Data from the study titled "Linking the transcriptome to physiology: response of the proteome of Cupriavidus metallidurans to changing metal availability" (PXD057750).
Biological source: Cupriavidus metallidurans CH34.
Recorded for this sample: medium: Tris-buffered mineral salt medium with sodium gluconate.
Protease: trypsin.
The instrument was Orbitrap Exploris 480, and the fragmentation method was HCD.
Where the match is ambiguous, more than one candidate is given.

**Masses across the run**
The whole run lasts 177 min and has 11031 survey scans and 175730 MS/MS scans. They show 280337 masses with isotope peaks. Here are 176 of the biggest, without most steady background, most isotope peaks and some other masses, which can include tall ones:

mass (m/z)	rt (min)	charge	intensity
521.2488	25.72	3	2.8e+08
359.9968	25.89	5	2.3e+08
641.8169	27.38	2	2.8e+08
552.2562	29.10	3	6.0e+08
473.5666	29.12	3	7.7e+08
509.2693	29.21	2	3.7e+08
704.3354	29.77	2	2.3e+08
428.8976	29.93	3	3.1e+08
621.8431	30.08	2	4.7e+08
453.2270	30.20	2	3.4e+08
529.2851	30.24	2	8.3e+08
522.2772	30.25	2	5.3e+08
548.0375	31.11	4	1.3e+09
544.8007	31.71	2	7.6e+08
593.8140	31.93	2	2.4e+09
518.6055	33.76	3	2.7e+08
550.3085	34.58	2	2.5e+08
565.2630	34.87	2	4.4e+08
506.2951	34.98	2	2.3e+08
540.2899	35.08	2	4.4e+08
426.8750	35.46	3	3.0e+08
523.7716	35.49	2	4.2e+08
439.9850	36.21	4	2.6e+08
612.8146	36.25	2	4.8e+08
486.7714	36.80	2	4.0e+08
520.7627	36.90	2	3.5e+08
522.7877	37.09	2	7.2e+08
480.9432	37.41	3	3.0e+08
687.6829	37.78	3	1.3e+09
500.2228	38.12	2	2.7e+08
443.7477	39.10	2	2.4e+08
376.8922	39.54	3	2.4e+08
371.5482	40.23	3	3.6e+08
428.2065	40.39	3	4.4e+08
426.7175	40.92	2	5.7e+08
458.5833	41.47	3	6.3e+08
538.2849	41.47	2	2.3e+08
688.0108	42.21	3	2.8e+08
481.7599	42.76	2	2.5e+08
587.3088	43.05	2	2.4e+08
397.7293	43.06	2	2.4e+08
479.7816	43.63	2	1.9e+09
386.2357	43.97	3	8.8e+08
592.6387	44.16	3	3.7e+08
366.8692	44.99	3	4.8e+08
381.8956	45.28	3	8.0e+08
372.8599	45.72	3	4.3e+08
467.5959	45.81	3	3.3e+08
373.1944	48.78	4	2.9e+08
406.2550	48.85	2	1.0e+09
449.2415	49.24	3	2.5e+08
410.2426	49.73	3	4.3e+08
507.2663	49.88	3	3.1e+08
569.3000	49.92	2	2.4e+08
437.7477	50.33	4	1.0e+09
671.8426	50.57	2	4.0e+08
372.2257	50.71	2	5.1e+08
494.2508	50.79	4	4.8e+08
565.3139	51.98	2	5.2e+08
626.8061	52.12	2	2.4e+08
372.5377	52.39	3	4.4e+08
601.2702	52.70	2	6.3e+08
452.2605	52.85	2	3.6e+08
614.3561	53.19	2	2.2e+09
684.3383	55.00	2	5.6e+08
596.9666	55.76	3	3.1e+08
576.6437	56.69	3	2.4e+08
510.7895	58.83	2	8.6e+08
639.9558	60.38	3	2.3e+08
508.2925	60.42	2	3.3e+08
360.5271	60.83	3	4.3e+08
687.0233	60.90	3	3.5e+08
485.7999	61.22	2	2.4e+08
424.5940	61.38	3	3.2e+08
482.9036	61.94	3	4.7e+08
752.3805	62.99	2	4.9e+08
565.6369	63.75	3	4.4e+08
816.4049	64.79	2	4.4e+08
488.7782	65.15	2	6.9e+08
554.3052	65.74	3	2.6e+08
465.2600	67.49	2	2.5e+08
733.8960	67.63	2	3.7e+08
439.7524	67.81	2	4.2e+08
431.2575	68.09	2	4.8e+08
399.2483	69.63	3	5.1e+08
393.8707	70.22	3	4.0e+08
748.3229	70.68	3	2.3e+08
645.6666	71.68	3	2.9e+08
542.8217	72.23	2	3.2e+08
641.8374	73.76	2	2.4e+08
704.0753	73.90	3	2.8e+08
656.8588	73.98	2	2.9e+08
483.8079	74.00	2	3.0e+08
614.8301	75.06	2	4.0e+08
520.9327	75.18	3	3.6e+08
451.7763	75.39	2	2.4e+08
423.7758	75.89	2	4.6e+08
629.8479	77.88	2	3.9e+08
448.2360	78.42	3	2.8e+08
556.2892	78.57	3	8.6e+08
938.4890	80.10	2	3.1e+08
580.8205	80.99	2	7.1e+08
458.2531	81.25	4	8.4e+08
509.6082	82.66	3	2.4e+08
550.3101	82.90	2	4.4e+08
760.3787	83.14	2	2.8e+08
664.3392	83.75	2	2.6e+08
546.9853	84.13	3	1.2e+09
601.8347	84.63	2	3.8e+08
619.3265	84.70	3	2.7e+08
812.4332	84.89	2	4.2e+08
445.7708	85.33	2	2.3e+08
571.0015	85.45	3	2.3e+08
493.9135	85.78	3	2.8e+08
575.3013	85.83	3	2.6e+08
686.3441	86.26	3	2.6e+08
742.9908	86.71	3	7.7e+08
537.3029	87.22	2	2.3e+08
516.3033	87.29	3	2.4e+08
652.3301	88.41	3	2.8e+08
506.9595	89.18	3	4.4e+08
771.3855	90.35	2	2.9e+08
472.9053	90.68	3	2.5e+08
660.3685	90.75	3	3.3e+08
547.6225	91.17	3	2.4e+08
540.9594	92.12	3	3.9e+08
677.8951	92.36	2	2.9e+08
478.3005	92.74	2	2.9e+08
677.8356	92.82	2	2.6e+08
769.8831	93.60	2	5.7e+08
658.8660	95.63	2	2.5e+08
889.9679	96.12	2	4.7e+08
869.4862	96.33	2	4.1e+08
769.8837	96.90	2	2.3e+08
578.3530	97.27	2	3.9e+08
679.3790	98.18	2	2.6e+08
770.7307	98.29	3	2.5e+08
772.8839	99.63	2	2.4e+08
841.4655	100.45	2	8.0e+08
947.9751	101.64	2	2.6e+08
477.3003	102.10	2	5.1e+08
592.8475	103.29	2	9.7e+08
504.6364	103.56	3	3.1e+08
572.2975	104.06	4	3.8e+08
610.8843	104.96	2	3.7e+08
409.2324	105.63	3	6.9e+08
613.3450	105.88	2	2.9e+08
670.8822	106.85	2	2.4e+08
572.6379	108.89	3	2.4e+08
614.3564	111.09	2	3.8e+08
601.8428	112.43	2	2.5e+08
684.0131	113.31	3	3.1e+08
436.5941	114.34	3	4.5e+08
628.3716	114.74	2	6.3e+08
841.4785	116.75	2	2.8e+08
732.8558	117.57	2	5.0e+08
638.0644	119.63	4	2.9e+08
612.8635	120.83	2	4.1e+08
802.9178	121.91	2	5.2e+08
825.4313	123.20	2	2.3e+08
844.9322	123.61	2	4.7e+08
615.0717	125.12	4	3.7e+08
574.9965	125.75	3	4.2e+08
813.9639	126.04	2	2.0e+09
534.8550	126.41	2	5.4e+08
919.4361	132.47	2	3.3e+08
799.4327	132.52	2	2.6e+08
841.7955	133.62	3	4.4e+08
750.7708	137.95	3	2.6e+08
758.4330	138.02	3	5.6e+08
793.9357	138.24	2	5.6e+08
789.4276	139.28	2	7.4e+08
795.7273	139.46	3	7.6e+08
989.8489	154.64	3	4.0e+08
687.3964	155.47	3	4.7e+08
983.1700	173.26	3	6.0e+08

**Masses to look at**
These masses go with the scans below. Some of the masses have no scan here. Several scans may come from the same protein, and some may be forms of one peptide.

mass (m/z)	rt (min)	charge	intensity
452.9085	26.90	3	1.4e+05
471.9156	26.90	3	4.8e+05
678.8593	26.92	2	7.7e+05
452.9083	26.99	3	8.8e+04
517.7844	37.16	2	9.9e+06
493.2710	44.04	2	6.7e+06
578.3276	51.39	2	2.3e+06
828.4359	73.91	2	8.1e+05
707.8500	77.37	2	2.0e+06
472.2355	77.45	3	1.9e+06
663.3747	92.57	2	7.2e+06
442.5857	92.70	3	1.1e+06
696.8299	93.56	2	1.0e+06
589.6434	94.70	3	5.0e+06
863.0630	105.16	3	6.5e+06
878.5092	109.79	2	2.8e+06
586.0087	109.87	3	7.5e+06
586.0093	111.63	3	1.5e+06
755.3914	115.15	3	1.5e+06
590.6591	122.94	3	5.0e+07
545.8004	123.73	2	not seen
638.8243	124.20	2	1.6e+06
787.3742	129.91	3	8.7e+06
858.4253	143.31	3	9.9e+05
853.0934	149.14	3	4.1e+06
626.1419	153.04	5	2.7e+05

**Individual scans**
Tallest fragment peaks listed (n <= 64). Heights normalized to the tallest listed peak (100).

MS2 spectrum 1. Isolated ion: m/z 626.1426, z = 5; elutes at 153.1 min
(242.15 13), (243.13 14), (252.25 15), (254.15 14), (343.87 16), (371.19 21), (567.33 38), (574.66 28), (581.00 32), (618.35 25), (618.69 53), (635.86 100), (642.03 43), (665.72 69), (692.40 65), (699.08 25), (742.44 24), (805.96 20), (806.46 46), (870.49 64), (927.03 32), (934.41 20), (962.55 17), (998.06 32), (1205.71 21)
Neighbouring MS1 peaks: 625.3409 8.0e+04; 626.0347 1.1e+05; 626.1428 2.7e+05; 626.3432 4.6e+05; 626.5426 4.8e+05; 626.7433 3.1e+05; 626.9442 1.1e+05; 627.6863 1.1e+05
Top candidate: EGIFAGGSSGAVVAAIEQVLHATPVSHRPLR - very likely
Protein: N-(2-amino-2-carboxyethyl)-L-glutamate synthase (sbnA, Q44004)
Identified fragments: {"internal VAA": 242.15, "internal IE": 243.13, "internal IEQ": 371.19, "y10++": 567.33, "y16+++": 618.35, "y16+++ M+1": 618.69, "y11++": 635.86, "y17+++": 642.03, "y18+++": 665.72, "y12++": 692.40, "y14++": 805.96, "y15++": 870.49, "y16++": 927.03, "y17++": 962.55, "y18++": 998.06}

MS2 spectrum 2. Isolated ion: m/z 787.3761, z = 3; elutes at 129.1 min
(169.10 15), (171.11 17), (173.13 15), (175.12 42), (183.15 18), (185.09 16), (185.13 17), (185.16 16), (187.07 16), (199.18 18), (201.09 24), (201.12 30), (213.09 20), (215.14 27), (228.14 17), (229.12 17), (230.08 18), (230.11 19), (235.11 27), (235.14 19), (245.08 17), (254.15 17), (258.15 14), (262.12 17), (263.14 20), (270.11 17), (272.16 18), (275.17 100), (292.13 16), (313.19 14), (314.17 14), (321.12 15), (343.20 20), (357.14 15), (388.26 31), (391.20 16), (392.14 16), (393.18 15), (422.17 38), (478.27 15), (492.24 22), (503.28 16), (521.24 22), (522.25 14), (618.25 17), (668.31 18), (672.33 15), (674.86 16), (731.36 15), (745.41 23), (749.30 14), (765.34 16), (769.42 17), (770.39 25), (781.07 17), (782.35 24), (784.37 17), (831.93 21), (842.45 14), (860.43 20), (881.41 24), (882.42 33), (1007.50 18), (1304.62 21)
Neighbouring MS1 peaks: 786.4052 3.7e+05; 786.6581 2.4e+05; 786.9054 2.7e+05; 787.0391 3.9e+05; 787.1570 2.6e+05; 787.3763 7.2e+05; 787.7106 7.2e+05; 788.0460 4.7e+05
Top candidate: LTGAYVMPDGSFNFDEIDIKQ - very likely
Protein: Glutathione-binding protein GsiB (dppA1b, Q1LNI5)
Identified fragments: {"b2+": 215.14, "internal TGA": 230.11, "b3-H2O+": 254.15, "y2-NH3+": 258.15, "b3+": 272.16, "y2+": 275.17, "internal GAY": 292.13, "b4+": 343.20, "internal PDGS": 357.14, "y3+": 388.26, "internal GAYV": 391.20, "internal TGAY": 393.18, "y4+": 503.28, "internal PDGSFN": 618.25, "y6+": 745.41, "y7+": 860.43, "y8+": 1007.50}

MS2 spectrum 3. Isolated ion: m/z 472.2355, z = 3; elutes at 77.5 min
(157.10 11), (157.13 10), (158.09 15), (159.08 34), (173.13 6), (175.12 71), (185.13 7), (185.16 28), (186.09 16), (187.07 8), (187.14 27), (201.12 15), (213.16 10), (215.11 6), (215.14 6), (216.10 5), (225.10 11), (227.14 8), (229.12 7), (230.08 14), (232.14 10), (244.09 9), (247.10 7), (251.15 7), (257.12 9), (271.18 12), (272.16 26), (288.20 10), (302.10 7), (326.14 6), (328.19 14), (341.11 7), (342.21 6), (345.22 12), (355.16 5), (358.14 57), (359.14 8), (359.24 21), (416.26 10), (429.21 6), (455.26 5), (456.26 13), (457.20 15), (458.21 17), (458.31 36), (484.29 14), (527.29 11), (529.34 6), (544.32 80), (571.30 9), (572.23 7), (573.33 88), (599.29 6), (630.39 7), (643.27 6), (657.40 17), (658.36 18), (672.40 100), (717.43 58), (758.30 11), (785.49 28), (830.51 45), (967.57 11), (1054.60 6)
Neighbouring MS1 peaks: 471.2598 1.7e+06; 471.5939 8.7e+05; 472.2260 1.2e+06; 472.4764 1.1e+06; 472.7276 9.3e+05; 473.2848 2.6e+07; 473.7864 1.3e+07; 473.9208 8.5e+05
Top candidate: NDQVDADIANALR - near certain
Protein: Glutathione-binding protein GsiB (dppA1b, Q1LNI5)
Identified fragments: {"y1-NH3+": 158.09, "y1+": 175.12, "b2+": 230.08, "internal ANA": 257.12, "y2-NH3+": 271.18, "y2+": 288.20, "internal DAD": 302.10, "b3-NH3+": 341.11, "y3-NH3+": 342.21, "b3+": 358.14, "y3+": 359.24, "y4-NH3+": 456.26, "y5-NH3+": 527.29, "y5+": 544.32, "b5+": 572.23, "b6+": 643.27, "y6+": 657.40, "b7+": 758.30}
Looks chimeric with: VGGFSHLSTLIQR [z=3] - b2+ 157.10, y3+ 416.26, y4+ 529.34, y6+ 717.43, y7+ 830.51, y8+ 967.57, y9+ 1054.60

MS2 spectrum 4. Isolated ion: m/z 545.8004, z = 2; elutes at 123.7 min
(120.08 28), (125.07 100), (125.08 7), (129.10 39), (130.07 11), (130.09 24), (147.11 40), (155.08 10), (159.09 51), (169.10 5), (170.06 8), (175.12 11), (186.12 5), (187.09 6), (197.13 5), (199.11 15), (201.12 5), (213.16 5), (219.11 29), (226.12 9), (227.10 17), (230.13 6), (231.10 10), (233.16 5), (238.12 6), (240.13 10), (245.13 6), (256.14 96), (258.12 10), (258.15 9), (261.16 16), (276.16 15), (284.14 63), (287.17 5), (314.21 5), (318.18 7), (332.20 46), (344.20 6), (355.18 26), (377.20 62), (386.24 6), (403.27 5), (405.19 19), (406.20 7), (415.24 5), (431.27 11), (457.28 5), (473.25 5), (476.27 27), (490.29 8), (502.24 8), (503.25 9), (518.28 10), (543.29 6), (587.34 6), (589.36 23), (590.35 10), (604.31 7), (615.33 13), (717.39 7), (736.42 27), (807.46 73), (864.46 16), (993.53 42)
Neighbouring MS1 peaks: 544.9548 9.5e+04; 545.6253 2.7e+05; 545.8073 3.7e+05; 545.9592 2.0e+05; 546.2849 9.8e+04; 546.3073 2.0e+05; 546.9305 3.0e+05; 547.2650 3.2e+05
Top candidate: PWAFLVTEK - near certain
Protein: Glutathione-binding protein GsiB (dppA1b, Q1LNI5)
Identified fragments: {"imm. F": 120.08, "y1-H2O+": 129.10, "y1-NH3+": 130.09, "y1+": 147.11, "imm. W": 159.09, "internal VT": 201.12, "internal LV": 213.16, "internal AF": 219.11, "y4-NH3++": 230.13, "internal TE": 231.10, "internal FL-CO": 233.16, "a2+": 256.14, "y2-H2O+": 258.15, "internal FL": 261.16, "y2+": 276.16, "b2+": 284.14, "internal LVT": 314.21, "internal AFL": 332.20, "b3+": 355.18, "y3+": 377.20, "internal WAF": 405.19, "internal AFLV": 431.27, "y4+": 476.27, "b4+": 502.24, "internal WAFL": 518.28, "y5+": 589.36, "b5+": 615.33, "y6+": 736.42, "y7+": 807.46, "y8+": 993.53}

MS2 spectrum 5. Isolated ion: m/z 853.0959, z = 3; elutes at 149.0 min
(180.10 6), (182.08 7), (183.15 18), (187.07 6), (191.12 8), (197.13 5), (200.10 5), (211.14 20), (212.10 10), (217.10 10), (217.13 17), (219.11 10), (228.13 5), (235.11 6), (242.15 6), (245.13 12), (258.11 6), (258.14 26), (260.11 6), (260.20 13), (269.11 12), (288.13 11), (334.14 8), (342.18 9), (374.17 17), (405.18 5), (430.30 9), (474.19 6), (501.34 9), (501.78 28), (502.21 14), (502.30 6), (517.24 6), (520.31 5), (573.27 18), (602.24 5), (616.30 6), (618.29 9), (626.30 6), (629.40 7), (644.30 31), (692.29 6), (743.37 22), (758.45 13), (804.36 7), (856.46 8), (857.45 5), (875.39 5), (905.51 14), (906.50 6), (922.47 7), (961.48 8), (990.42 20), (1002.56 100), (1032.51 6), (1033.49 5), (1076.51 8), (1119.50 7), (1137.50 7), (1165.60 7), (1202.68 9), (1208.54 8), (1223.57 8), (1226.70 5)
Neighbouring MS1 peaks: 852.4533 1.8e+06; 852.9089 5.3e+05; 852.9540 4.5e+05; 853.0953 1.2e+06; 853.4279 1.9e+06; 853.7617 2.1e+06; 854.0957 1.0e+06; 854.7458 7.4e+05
Top candidate: SAVMQTGEADFAFSIPFEQAAVLK - near certain
Protein: Glutathione-binding protein GsiB (dppA1b, Q1LNI5)
Identified fragments: {"internal IP-CO": 183.15, "internal GE": 187.07, "internal FA-CO": 191.12, "internal QA": 200.10, "internal IP": 211.14, "internal FS-H2O": 217.10, "internal PF-CO": 217.13, "internal FA": 219.11, "internal FS": 235.11, "internal AAV": 242.15, "internal PF": 245.13, "internal EQ": 258.11, "b3+": 258.14, "internal MQ": 260.11, "y2+": 260.20, "internal ADF": 334.14, "internal PFE": 374.17, "internal FEQ": 405.18, "y4+": 430.30, "y5+": 501.34, "y9++": 501.78, "b5+": 517.24, "internal PFEQA": 573.27, "b6+": 618.29, "y6+": 629.40, "internal PFEQAA": 644.30, "y7+": 758.45, "b8+": 804.36, "b9+": 875.39, "y8+": 905.51, "y18-H2O++": 961.48, "b10+": 990.42, "y9+": 1002.56, "b11+": 1137.50, "y11+": 1202.68, "b12+": 1208.54}

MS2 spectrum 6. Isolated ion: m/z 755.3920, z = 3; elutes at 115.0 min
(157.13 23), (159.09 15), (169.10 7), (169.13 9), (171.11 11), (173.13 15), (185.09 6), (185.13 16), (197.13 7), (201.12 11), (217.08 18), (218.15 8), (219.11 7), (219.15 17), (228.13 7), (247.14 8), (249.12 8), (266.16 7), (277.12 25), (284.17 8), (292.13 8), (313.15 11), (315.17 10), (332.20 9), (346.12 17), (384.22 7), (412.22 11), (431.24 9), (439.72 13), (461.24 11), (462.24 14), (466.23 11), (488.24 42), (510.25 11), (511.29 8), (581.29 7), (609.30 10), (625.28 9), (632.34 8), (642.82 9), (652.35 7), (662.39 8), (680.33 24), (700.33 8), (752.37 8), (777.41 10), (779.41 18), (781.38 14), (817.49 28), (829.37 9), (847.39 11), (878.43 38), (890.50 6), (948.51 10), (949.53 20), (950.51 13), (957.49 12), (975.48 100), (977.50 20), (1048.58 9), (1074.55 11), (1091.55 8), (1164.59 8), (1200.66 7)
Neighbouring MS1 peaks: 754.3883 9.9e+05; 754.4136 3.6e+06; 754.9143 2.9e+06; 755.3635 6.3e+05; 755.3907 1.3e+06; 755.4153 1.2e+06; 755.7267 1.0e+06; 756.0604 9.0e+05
Top candidate: VAFAGYAVPSAGVVPPGVDYAEK - near certain
Protein: Glutathione-binding protein GsiB (dppA1b, Q1LNI5)
Identified fragments: {"b2+": 171.11, "internal AGV": 228.13, "internal AGY": 292.13, "y5++": 313.15, "internal SAGV": 315.17, "internal PSAGV": 412.22, "y8++": 439.72, "internal PPGVD": 466.23, "y9++": 488.24, "y4+": 510.25, "internal PSAGVV": 511.29, "b6+": 609.30, "y5+": 625.28, "y13-NH3++": 642.82, "a7+": 652.35, "b7+": 680.33, "b8+": 779.41, "y7+": 781.38, "y8+": 878.43, "y9+": 975.48, "y10+": 1074.55, "b12+": 1091.55}

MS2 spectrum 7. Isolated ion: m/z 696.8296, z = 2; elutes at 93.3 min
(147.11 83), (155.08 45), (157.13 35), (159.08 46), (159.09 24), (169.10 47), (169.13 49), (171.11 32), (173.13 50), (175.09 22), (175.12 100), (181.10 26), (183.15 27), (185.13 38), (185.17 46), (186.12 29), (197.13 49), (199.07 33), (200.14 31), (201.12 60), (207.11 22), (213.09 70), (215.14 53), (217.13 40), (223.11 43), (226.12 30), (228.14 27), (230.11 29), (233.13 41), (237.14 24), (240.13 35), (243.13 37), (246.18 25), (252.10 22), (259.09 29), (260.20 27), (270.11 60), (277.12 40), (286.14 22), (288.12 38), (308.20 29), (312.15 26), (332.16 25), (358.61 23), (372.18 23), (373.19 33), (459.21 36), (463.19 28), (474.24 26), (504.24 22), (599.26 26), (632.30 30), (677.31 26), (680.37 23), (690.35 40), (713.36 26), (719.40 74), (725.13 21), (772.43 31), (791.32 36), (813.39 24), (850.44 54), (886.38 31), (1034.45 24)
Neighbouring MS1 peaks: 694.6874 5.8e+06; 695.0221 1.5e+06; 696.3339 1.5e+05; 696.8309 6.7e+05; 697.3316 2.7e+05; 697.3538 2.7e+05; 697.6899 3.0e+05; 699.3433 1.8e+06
Top candidate: none found

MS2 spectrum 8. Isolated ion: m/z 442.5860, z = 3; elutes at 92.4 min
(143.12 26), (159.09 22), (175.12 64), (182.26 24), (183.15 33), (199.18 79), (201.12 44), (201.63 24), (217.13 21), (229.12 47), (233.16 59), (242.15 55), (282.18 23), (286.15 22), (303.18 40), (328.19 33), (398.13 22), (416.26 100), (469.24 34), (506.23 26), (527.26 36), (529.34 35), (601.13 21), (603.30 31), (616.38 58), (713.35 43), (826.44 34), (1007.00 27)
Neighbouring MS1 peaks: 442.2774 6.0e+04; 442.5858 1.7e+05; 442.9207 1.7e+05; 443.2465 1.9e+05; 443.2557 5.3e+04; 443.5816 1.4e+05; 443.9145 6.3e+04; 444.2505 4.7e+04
Top candidate: VDLIDGPSIIQR - near certain
Protein: Glutathione-binding protein GsiB (dppA1b, Q1LNI5)
Identified fragments: {"y1+": 175.12, "y2-NH3+": 286.15, "y2+": 303.18, "b3+": 328.19, "y3+": 416.26, "y4+": 529.34, "y5+": 616.38}

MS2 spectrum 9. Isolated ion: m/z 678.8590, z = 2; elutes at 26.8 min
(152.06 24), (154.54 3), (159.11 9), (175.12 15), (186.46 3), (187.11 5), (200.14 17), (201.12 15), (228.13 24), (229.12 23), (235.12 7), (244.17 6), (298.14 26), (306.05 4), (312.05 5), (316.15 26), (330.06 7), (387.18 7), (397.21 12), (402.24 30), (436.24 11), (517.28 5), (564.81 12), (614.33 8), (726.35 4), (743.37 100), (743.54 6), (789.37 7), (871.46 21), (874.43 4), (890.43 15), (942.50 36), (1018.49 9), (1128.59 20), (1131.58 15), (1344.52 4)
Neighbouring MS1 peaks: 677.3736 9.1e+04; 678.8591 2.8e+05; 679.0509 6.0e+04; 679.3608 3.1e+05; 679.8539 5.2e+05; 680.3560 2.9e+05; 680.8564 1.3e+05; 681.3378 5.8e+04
Top candidate: VESVAKPEDAGVR - near certain
Protein: Glutathione-binding protein GsiB (dppA1b, Q1LNI5)
Identified fragments: {"internal SV-CO": 159.11, "y1+": 175.12, "internal SV": 187.11, "internal AK": 200.14, "a2+": 201.12, "internal AGV": 228.13, "b2+": 229.12, "b3-H2O+": 298.14, "b3+": 316.15, "b4-H2O+": 397.21, "y4+": 402.24, "y8++": 436.24, "y5+": 517.28, "y11++": 564.81, "y7-NH3+": 726.35, "y7+": 743.37, "y8+": 871.46, "y9+": 942.50, "y11+": 1128.59}

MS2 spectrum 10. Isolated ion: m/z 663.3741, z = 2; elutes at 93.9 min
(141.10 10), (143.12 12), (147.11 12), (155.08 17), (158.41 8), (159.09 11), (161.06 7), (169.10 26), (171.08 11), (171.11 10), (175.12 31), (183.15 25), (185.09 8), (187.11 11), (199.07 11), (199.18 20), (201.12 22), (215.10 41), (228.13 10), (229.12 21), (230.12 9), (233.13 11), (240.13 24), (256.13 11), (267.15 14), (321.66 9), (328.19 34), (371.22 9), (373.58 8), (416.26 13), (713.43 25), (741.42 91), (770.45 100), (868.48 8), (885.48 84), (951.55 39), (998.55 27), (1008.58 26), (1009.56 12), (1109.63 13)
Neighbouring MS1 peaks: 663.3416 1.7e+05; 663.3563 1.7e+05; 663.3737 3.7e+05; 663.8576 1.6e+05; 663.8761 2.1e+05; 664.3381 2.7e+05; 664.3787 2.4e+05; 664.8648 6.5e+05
Same neutral mass as scan 8, at another charge, but 2 min later. Shared peaks include scan 8's b3+, y1+ and y3+.
Top candidate: VDLIDGPSIIQR - near certain
Protein: Glutathione-binding protein GsiB (dppA1b, Q1LNI5)
Identified fragments: {"internal GP": 155.08, "y1+": 175.12, "internal PS": 185.09, "a2+": 187.11, "internal SI": 201.12, "b2+": 215.10, "internal DL": 229.12, "b3+": 328.19, "y3+": 416.26, "y6+": 713.43, "y7+": 770.45, "y8+": 885.48, "y9+": 998.55}

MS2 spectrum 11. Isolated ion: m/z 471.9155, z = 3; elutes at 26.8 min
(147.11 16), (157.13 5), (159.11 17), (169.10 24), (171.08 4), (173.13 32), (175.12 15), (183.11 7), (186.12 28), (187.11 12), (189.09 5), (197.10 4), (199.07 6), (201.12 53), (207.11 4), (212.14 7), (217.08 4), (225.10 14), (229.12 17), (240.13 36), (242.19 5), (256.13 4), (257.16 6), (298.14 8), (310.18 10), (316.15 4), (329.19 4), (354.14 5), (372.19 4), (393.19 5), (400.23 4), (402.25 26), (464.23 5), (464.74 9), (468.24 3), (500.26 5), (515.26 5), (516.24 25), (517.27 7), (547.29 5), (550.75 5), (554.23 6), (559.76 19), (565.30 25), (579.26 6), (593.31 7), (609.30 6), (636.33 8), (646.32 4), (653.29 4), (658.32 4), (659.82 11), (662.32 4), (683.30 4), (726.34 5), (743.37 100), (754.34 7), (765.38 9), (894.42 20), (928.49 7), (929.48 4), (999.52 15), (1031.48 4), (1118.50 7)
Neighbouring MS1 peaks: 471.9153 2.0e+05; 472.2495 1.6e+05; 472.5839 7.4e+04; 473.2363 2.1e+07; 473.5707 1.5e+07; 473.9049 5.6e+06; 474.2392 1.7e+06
Compared with scan 9, the neutral mass is about 57.02 Da heavier. The peaks in common include that scan's b2+, b3+, y1+, y4+, y5+ and y7+. Moved by the same mass, divided by the ion's charge: that scan's y8+ to 928.49, y8++ to 464.74, y9+ to 999.52, y11++ to 593.31.
Top candidate: VESVAK(cam)PEDAGVR - very likely
Protein: Glutathione-binding protein GsiB (dppA1b, Q1LNI5)
Identified fragments: {"y1+": 175.12, "a2+": 201.12, "b2+": 229.12, "y2-NH3+": 257.16, "b3-H2O+": 298.14, "b3+": 316.15, "y7++": 372.19, "y4+": 402.25, "y8++": 464.74, "b5-H2O+": 468.24, "y9++": 500.26, "y5+": 517.27, "y11++": 593.31, "y6+": 646.32, "y7-NH3+": 726.34, "y7+": 743.37, "y8+": 928.49, "y9+": 999.52}

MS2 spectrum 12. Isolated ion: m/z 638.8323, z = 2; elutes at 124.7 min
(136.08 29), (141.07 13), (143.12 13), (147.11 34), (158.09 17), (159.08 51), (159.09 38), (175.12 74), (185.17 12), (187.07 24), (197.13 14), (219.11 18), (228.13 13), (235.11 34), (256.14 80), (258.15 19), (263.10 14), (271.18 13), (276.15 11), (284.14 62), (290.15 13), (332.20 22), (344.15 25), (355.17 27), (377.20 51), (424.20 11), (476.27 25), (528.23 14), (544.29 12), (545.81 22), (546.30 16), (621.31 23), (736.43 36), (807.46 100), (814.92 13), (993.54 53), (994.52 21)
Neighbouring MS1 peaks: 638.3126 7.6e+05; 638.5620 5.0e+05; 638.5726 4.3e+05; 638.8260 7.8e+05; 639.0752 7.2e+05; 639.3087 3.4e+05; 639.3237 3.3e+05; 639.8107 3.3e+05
Against scan 4, the neutral mass is about 186.06 Da heavier. Recurring here: scan 4's y1+, y2+, y3+, y4+, y6+, y7+ and y8+.
Top candidate: DAPWAFLVTEK - near certain
Protein: Glutathione-binding protein GsiB (dppA1b, Q1LNI5)
Identified fragments: {"y1+": 147.11, "a2+": 159.08, "imm. W": 159.09, "b2+": 187.07, "internal AF": 219.11, "internal PW-CO": 256.14, "y2-H2O+": 258.15, "y2+": 276.15, "internal PW": 284.14, "internal AFL": 332.20, "internal APW": 355.17, "y3+": 377.20, "y4+": 476.27, "y9++": 545.81, "y6+": 736.43, "y7+": 807.46, "y8+": 993.54}

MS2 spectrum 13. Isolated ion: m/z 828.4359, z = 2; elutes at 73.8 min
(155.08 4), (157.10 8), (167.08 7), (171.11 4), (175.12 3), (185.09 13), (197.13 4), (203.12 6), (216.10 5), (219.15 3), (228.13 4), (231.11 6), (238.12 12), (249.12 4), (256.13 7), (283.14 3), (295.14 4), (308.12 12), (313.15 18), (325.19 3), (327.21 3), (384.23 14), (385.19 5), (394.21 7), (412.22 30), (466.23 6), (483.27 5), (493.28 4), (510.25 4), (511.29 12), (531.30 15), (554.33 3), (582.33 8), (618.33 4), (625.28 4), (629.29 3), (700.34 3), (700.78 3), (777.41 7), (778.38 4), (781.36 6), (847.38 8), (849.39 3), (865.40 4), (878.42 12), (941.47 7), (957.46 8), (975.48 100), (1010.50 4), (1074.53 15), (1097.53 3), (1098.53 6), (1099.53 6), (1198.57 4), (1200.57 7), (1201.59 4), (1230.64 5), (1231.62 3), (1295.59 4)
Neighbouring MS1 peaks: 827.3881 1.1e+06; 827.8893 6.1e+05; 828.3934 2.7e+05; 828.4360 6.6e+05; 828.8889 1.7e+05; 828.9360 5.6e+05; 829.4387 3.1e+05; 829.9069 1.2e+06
Relative to scan 6, this peptide measures about 608.30 Da lighter. Shared peaks include scan 6's y4+, y5+, y8+, y9+ and y10+. Moved by the same mass: scan 6's b8+ to 171.11 (b2+ here).
Top candidate: AVPSAGVVPPGVDYAEK - very likely
Protein: Glutathione-binding protein GsiB (dppA1b, Q1LNI5)
Identified fragments: {"b2+": 171.11, "internal SAG": 216.10, "internal AGV": 228.13, "internal PSA-H2O": 238.12, "internal PSA": 256.13, "internal PSAG": 313.15, "internal PSAGV": 412.22, "internal PPGVD": 466.23, "y4+": 510.25, "internal PSAGVV": 511.29, "a7+": 554.33, "b7+": 582.33, "y5+": 625.28, "internal PPGVDY": 629.29, "y8+": 878.42, "y9-H2O+": 957.46, "y9+": 975.48, "y10+": 1074.53, "y12+": 1230.64}

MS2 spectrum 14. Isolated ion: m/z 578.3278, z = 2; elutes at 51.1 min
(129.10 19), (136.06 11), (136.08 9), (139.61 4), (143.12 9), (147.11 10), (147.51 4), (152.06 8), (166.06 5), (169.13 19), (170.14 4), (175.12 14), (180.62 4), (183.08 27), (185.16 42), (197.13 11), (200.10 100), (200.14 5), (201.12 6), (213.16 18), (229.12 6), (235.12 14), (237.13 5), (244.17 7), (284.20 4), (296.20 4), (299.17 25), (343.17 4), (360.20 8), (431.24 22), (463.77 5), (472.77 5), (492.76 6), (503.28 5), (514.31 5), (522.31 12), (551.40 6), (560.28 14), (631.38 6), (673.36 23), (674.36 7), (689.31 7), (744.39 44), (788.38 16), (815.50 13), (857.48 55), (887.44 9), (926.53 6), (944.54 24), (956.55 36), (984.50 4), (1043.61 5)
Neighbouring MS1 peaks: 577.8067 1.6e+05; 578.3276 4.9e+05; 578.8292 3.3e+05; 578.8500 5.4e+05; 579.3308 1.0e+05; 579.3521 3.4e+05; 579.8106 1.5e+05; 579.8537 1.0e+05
Top candidate: AQVLALEAGQR - near certain
Protein: Glutathione-binding protein GsiB (dppA1b, Q1LNI5)
Identified fragments: {"y1+": 175.12, "b2-NH3+": 183.08, "internal VL-CO": 185.16, "b2+": 200.10, "internal VL": 213.16, "internal VLA": 284.20, "b3+": 299.17, "y3-NH3+": 343.17, "y3+": 360.20, "y4+": 431.24, "y5+": 560.28, "y6+": 673.36, "y7+": 744.39, "y8+": 857.48, "y9+": 956.55}

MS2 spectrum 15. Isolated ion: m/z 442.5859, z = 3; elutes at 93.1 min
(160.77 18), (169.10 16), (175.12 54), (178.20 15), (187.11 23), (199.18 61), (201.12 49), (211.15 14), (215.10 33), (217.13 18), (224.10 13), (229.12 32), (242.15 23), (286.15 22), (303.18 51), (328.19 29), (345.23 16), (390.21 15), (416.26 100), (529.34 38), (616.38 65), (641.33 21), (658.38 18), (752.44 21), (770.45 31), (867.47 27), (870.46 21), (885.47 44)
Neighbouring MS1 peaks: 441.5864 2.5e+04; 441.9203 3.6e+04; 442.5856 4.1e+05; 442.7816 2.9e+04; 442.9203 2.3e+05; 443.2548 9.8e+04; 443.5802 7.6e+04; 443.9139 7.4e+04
Same precursor as scan 8. The peaks in common include scan 8's b3+, y1+, y2+, y3+, y4+ and y5+.
Top candidate: VDLIDGPSIIQR - near certain
Protein: Glutathione-binding protein GsiB (dppA1b, Q1LNI5)
Identified fragments: {"y1+": 175.12, "a2+": 187.11, "internal SI": 201.12, "b2+": 215.10, "internal DL": 229.12, "internal IQ": 242.15, "y2-NH3+": 286.15, "y2+": 303.18, "b3+": 328.19, "y3+": 416.26, "y4+": 529.34, "y5+": 616.38, "y7-H2O+": 752.44, "y7+": 770.45, "y8-H2O+": 867.47, "y8+": 885.47}

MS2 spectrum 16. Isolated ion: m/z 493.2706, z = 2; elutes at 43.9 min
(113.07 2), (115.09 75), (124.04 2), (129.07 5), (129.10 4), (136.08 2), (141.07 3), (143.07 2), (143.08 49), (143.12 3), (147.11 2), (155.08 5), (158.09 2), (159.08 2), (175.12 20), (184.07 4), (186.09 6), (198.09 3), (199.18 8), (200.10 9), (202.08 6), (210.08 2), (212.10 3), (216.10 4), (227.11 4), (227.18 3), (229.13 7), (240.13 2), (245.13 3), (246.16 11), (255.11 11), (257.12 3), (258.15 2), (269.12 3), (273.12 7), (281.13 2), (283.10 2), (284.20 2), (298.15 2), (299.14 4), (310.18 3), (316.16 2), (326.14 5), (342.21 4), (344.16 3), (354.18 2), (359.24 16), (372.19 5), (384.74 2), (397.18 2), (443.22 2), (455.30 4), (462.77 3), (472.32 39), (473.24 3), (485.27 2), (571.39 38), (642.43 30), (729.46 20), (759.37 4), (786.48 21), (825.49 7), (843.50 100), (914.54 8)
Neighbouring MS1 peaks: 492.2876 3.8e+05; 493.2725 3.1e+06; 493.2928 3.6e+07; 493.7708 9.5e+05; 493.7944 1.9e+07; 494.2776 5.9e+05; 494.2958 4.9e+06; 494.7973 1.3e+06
Top candidate: LLNTAYYK - very likely
Protein: Glutathione-binding protein GsiB (dppA1b, Q1LNI5)
Identified fragments: {"y1-H2O+": 129.10, "imm. Y": 136.08, "y1+": 147.11, "a2+": 199.18, "b2+": 227.18, "y2+": 310.18, "y3+": 473.24, "y6+": 759.37}
Looks chimeric with: AAGGSAVLLAR [z=2] - b2+ 143.08, y1+ 175.12, b3+ 200.10, y2+ 246.16, b4+ 257.12, b5+ 344.16, y3+ 359.24, y4+ 472.32, y5+ 571.39, y6+ 642.43, y7+ 729.46, y8+ 786.48, y9+ 843.50, y10+ 914.54

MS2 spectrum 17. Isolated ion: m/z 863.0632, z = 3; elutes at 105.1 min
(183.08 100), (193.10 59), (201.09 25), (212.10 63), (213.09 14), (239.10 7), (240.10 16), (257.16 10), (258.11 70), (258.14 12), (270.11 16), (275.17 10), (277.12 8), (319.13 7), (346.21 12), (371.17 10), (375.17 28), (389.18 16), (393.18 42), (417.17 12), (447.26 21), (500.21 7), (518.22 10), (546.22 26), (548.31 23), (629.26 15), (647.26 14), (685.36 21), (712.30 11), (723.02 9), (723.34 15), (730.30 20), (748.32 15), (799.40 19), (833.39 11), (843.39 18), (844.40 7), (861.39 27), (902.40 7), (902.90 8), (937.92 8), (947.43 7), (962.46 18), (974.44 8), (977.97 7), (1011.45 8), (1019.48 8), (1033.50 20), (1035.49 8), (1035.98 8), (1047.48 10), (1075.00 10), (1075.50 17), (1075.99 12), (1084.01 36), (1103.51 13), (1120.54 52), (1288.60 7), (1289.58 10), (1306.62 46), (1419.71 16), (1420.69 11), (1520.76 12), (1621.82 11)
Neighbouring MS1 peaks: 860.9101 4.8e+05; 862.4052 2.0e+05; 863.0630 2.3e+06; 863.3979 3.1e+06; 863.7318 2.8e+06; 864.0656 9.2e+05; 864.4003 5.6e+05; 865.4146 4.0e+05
Top candidate: EAGYPN(deam)GFETTLWSAYNHTTAQK - very likely
Protein: Glutathione-binding protein GsiB (dppA1b, Q1LNI5)
Identified fragments: {"b2-H2O+": 183.08, "b2+": 201.09, "internal PN(deam)": 213.09, "b3-H2O+": 240.10, "y2-H2O+": 257.16, "b3+": 258.11, "y2-NH3+": 258.14, "internal PN(deam)G": 270.11, "y2+": 275.17, "internal FE": 277.12, "y3+": 346.21, "internal AGYP": 389.18, "internal PN(deam)GF": 417.17, "y4+": 447.26, "b5-H2O+": 500.21, "b5+": 518.22, "internal PN(deam)GFE": 546.22, "y5+": 548.31, "internal PN(deam)GFET": 647.26, "y6+": 685.36, "y7+": 799.40, "y8+": 962.46, "y17++": 977.97, "y9+": 1033.50, "y18++": 1035.49, "y19-H2O++": 1075.00, "y19-NH3++": 1075.50, "y19++": 1084.01, "y10-NH3+": 1103.51, "y10+": 1120.54, "y11-H2O+": 1288.60, "y11-NH3+": 1289.58, "y11+": 1306.62, "y12+": 1419.71, "y13+": 1520.76, "y14+": 1621.82}

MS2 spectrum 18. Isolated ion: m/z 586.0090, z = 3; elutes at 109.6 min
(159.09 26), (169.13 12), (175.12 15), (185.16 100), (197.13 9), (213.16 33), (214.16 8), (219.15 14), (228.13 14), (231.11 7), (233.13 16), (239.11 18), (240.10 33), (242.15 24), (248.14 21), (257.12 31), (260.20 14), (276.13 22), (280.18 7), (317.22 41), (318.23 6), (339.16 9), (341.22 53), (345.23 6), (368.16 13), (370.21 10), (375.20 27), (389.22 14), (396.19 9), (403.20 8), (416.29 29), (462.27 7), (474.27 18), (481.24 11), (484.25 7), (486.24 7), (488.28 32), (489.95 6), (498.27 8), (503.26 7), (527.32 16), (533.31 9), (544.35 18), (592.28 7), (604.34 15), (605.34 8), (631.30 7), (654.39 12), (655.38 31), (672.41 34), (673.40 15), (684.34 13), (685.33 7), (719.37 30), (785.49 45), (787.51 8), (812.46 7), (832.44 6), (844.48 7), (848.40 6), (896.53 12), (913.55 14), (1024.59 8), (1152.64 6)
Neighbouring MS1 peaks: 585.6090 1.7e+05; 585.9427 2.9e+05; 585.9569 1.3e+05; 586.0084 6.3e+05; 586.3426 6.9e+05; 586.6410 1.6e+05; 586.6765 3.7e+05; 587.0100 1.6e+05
Top candidate: VIQFVQQQLQQVGIK - near certain
Protein: Glutathione-binding protein GsiB (dppA1b, Q1LNI5)
Identified fragments: {"a2+": 185.16, "b2+": 213.16, "internal VQ": 228.13, "internal IQ": 242.15, "internal QF-CO": 248.14, "internal QQ": 257.12, "y2+": 260.20, "internal QF": 276.13, "y3+": 317.22, "b3+": 341.22, "internal QQL": 370.21, "internal QFV": 375.20, "internal IQF": 389.22, "y4+": 416.29, "b4+": 488.28, "internal QQQL": 498.27, "y5-NH3+": 527.32, "y5+": 544.35, "y6-NH3+": 655.38, "y6+": 672.41, "y7+": 785.49, "y8-NH3+": 896.53, "y8+": 913.55, "y9-NH3+": 1024.59, "y10-NH3+": 1152.64}

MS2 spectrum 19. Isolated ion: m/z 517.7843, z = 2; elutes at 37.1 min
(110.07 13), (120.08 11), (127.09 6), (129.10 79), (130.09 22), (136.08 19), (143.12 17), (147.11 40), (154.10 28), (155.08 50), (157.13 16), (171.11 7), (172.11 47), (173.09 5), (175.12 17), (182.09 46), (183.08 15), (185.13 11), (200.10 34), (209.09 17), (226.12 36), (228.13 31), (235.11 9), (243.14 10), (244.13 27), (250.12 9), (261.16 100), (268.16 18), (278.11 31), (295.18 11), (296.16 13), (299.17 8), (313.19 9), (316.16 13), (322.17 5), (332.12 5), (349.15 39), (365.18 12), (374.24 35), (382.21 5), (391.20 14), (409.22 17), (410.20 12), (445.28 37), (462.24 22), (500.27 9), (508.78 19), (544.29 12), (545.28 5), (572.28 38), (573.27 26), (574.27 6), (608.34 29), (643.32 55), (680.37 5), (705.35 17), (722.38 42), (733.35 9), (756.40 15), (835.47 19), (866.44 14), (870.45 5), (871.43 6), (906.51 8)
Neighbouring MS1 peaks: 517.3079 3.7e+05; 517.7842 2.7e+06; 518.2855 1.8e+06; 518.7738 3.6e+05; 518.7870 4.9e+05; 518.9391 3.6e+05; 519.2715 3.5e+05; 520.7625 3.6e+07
Top candidate: QAINYAINK - near certain
Protein: Glutathione-binding protein GsiB (dppA1b, Q1LNI5)
Identified fragments: {"y1-H2O+": 129.10, "y1-NH3+": 130.09, "imm. Y": 136.08, "y1+": 147.11, "internal AI-CO": 157.13, "a2+": 172.11, "b2-H2O+": 182.09, "b2-NH3+": 183.08, "internal AI": 185.13, "b2+": 200.10, "internal IN": 228.13, "internal YA": 235.11, "y2-H2O+": 243.14, "y2-NH3+": 244.13, "internal NY-CO": 250.12, "y2+": 261.16, "internal NY": 278.11, "b3-H2O+": 295.18, "b3-NH3+": 296.16, "internal AIN": 299.17, "b3+": 313.19, "internal NYA": 349.15, "y3+": 374.24, "internal INY": 391.20, "b4-H2O+": 409.22, "b4-NH3+": 410.20, "y4+": 445.28, "internal AINY": 462.24, "precursor-H2O++": 508.78, "b5-H2O+": 572.28, "y5+": 608.34, "b6-H2O+": 643.32, "y6-NH3+": 705.35, "y6+": 722.38, "b7-H2O+": 756.40, "y7+": 835.47, "b8-H2O+": 870.45, "b8-NH3+": 871.43, "y8+": 906.51}

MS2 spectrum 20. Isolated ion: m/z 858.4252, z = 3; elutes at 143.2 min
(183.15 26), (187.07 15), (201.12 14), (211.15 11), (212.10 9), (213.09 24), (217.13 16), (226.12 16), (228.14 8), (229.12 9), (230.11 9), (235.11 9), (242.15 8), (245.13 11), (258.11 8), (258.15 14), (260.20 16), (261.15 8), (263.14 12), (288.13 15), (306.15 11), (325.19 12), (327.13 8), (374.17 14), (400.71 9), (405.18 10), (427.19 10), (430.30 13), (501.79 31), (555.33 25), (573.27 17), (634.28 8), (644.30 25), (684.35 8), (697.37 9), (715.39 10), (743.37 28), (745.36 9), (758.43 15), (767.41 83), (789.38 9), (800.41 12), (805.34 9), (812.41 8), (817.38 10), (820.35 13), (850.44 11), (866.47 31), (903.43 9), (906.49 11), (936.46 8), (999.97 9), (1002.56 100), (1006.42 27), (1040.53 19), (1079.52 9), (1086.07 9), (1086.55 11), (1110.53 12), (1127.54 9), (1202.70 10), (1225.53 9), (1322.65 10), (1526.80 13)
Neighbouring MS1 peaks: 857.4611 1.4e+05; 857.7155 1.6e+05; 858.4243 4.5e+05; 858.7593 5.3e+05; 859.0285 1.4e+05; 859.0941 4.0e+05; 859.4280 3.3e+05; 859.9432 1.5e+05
Compared with scan 5, the neutral mass is about 15.99 Da heavier. The peaks in common include that scan's b3+, y2+, y4+, y7+, y9+, y9++ and y11+. Moved by the same mass: that scan's b6+ to 634.28, b8+ to 820.35, b10+ to 1006.42.
Top candidate: SAVM(ox)QTGEADFAFSIPFEQAAVLK - very likely
Protein: Glutathione-binding protein GsiB (dppA1b, Q1LNI5)
Identified fragments: {"internal AAV": 242.15, "internal GEA": 258.11, "b3+": 258.15, "y2+": 260.20, "internal AFS-H2O": 288.13, "internal AFS": 306.15, "b4+": 405.18, "y4+": 430.30, "y9++": 501.79, "internal PFEQA": 573.27, "b6+": 634.28, "internal PFEQAA": 644.30, "y7+": 758.43, "b8+": 820.35, "y9+": 1002.56, "b10+": 1006.42, "y11+": 1202.70}

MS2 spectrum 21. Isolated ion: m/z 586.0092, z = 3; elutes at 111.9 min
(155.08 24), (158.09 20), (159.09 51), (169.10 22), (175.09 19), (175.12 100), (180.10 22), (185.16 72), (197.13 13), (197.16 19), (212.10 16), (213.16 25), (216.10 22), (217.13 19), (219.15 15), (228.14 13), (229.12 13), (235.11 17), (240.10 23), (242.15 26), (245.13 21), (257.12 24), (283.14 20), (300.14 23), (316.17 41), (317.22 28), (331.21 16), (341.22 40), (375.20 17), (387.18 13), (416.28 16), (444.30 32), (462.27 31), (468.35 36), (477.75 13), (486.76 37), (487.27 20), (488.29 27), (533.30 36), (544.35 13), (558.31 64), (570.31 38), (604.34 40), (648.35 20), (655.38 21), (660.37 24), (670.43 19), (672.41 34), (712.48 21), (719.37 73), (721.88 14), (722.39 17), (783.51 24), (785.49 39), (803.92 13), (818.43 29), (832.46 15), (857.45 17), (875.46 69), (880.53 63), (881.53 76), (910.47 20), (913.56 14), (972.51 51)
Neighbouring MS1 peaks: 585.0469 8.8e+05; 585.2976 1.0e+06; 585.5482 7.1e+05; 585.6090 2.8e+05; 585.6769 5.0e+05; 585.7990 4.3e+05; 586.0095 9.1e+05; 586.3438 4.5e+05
Same precursor as scan 18, but 2 min later. The peaks in common include that scan's b3+, b4+, y3+, y4+, y5+, y6+, y7+ and y8+.
Top candidate: VIQFVQQQLQQVGIK - near certain
Protein: Glutathione-binding protein GsiB (dppA1b, Q1LNI5)
Identified fragments: {"a2+": 185.16, "b2+": 213.16, "y3+": 317.22, "b3+": 341.22, "y4+": 416.28, "b4+": 488.29, "y5+": 544.35, "y6-NH3+": 655.38, "y6+": 672.41, "y7+": 785.49, "y8+": 913.56}

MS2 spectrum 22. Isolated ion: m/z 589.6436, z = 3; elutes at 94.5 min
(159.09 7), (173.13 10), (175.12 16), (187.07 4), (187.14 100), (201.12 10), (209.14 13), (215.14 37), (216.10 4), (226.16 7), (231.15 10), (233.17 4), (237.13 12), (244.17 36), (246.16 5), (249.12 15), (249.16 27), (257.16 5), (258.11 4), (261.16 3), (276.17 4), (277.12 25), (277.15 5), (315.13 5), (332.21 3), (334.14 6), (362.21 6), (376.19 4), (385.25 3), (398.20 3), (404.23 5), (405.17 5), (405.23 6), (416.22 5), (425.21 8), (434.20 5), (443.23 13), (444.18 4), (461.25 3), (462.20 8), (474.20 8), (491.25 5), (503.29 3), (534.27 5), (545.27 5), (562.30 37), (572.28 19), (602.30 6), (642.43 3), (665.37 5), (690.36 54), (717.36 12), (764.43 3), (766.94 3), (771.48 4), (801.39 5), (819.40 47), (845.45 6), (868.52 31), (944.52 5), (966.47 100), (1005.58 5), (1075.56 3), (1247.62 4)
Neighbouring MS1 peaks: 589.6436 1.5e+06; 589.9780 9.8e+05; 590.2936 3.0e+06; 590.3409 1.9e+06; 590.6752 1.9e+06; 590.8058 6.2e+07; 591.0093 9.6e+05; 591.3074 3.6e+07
Top candidate: YLSLNTMVKPFNDPK - very likely
Protein: Glutathione-binding protein GsiB (dppA1b, Q1LNI5)
Identified fragments: {"y2-H2O+": 226.16, "y2+": 244.17, "a2+": 249.16, "b2+": 277.15, "y5-H2O+": 602.30, "y6+": 717.36, "y7+": 845.45, "y8+": 944.52, "y9+": 1075.56}

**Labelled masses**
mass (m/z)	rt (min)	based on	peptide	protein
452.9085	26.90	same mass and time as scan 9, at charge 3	VESVAKPEDAGVR	dppA1b
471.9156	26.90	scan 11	VESVAK(cam)PEDAGVR	dppA1b
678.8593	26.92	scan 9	VESVAKPEDAGVR	dppA1b
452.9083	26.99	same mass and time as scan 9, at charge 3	VESVAKPEDAGVR	dppA1b
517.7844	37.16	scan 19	QAINYAINK	dppA1b
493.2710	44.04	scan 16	LLNTAYYK	dppA1b
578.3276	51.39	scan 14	AQVLALEAGQR	dppA1b
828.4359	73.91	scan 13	AVPSAGVVPPGVDYAEK	dppA1b
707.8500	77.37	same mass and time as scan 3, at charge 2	NDQVDADIANALR	dppA1b
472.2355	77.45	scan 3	NDQVDADIANALR	dppA1b
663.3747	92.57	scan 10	VDLIDGPSIIQR	dppA1b
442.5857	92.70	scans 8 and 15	VDLIDGPSIIQR	dppA1b
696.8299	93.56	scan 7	unassigned	-
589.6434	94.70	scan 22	YLSLNTMVKPFNDPK	dppA1b
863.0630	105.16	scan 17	EAGYPN(deam)GFETTLWSAYNHTTAQK	dppA1b
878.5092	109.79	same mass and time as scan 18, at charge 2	VIQFVQQQLQQVGIK	dppA1b
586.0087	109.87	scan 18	VIQFVQQQLQQVGIK	dppA1b
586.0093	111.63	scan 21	VIQFVQQQLQQVGIK	dppA1b
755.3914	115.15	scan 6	VAFAGYAVPSAGVVPPGVDYAEK	dppA1b
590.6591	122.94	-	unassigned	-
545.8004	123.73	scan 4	PWAFLVTEK	dppA1b
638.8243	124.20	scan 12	DAPWAFLVTEK	dppA1b
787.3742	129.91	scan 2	LTGAYVMPDGSFNFDEIDIKQ	dppA1b
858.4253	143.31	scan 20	SAVM(ox)QTGEADFAFSIPFEQAAVLK	dppA1b
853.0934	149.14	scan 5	SAVMQTGEADFAFSIPFEQAAVLK	dppA1b
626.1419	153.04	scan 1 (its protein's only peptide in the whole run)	EGIFAGGSSGAVVAAIEQVLHATPVSHRPLR	sbnA (rests on one peptide)

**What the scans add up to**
- Scans 2, 3, 4, 5, 6, 8, 9, 10, 11, 12, 13, 14, 15, 16, 17, 18, 19, 20, 21 and 22: 15 peptides of Glutathione-binding protein GsiB (dppA1b, Q1LNI5). These scans cover residues 234-257, 262-288, 291-299, 305-327, 344-392, 396-408, 438-458, 479-489 and 498-518 of its 518 residues.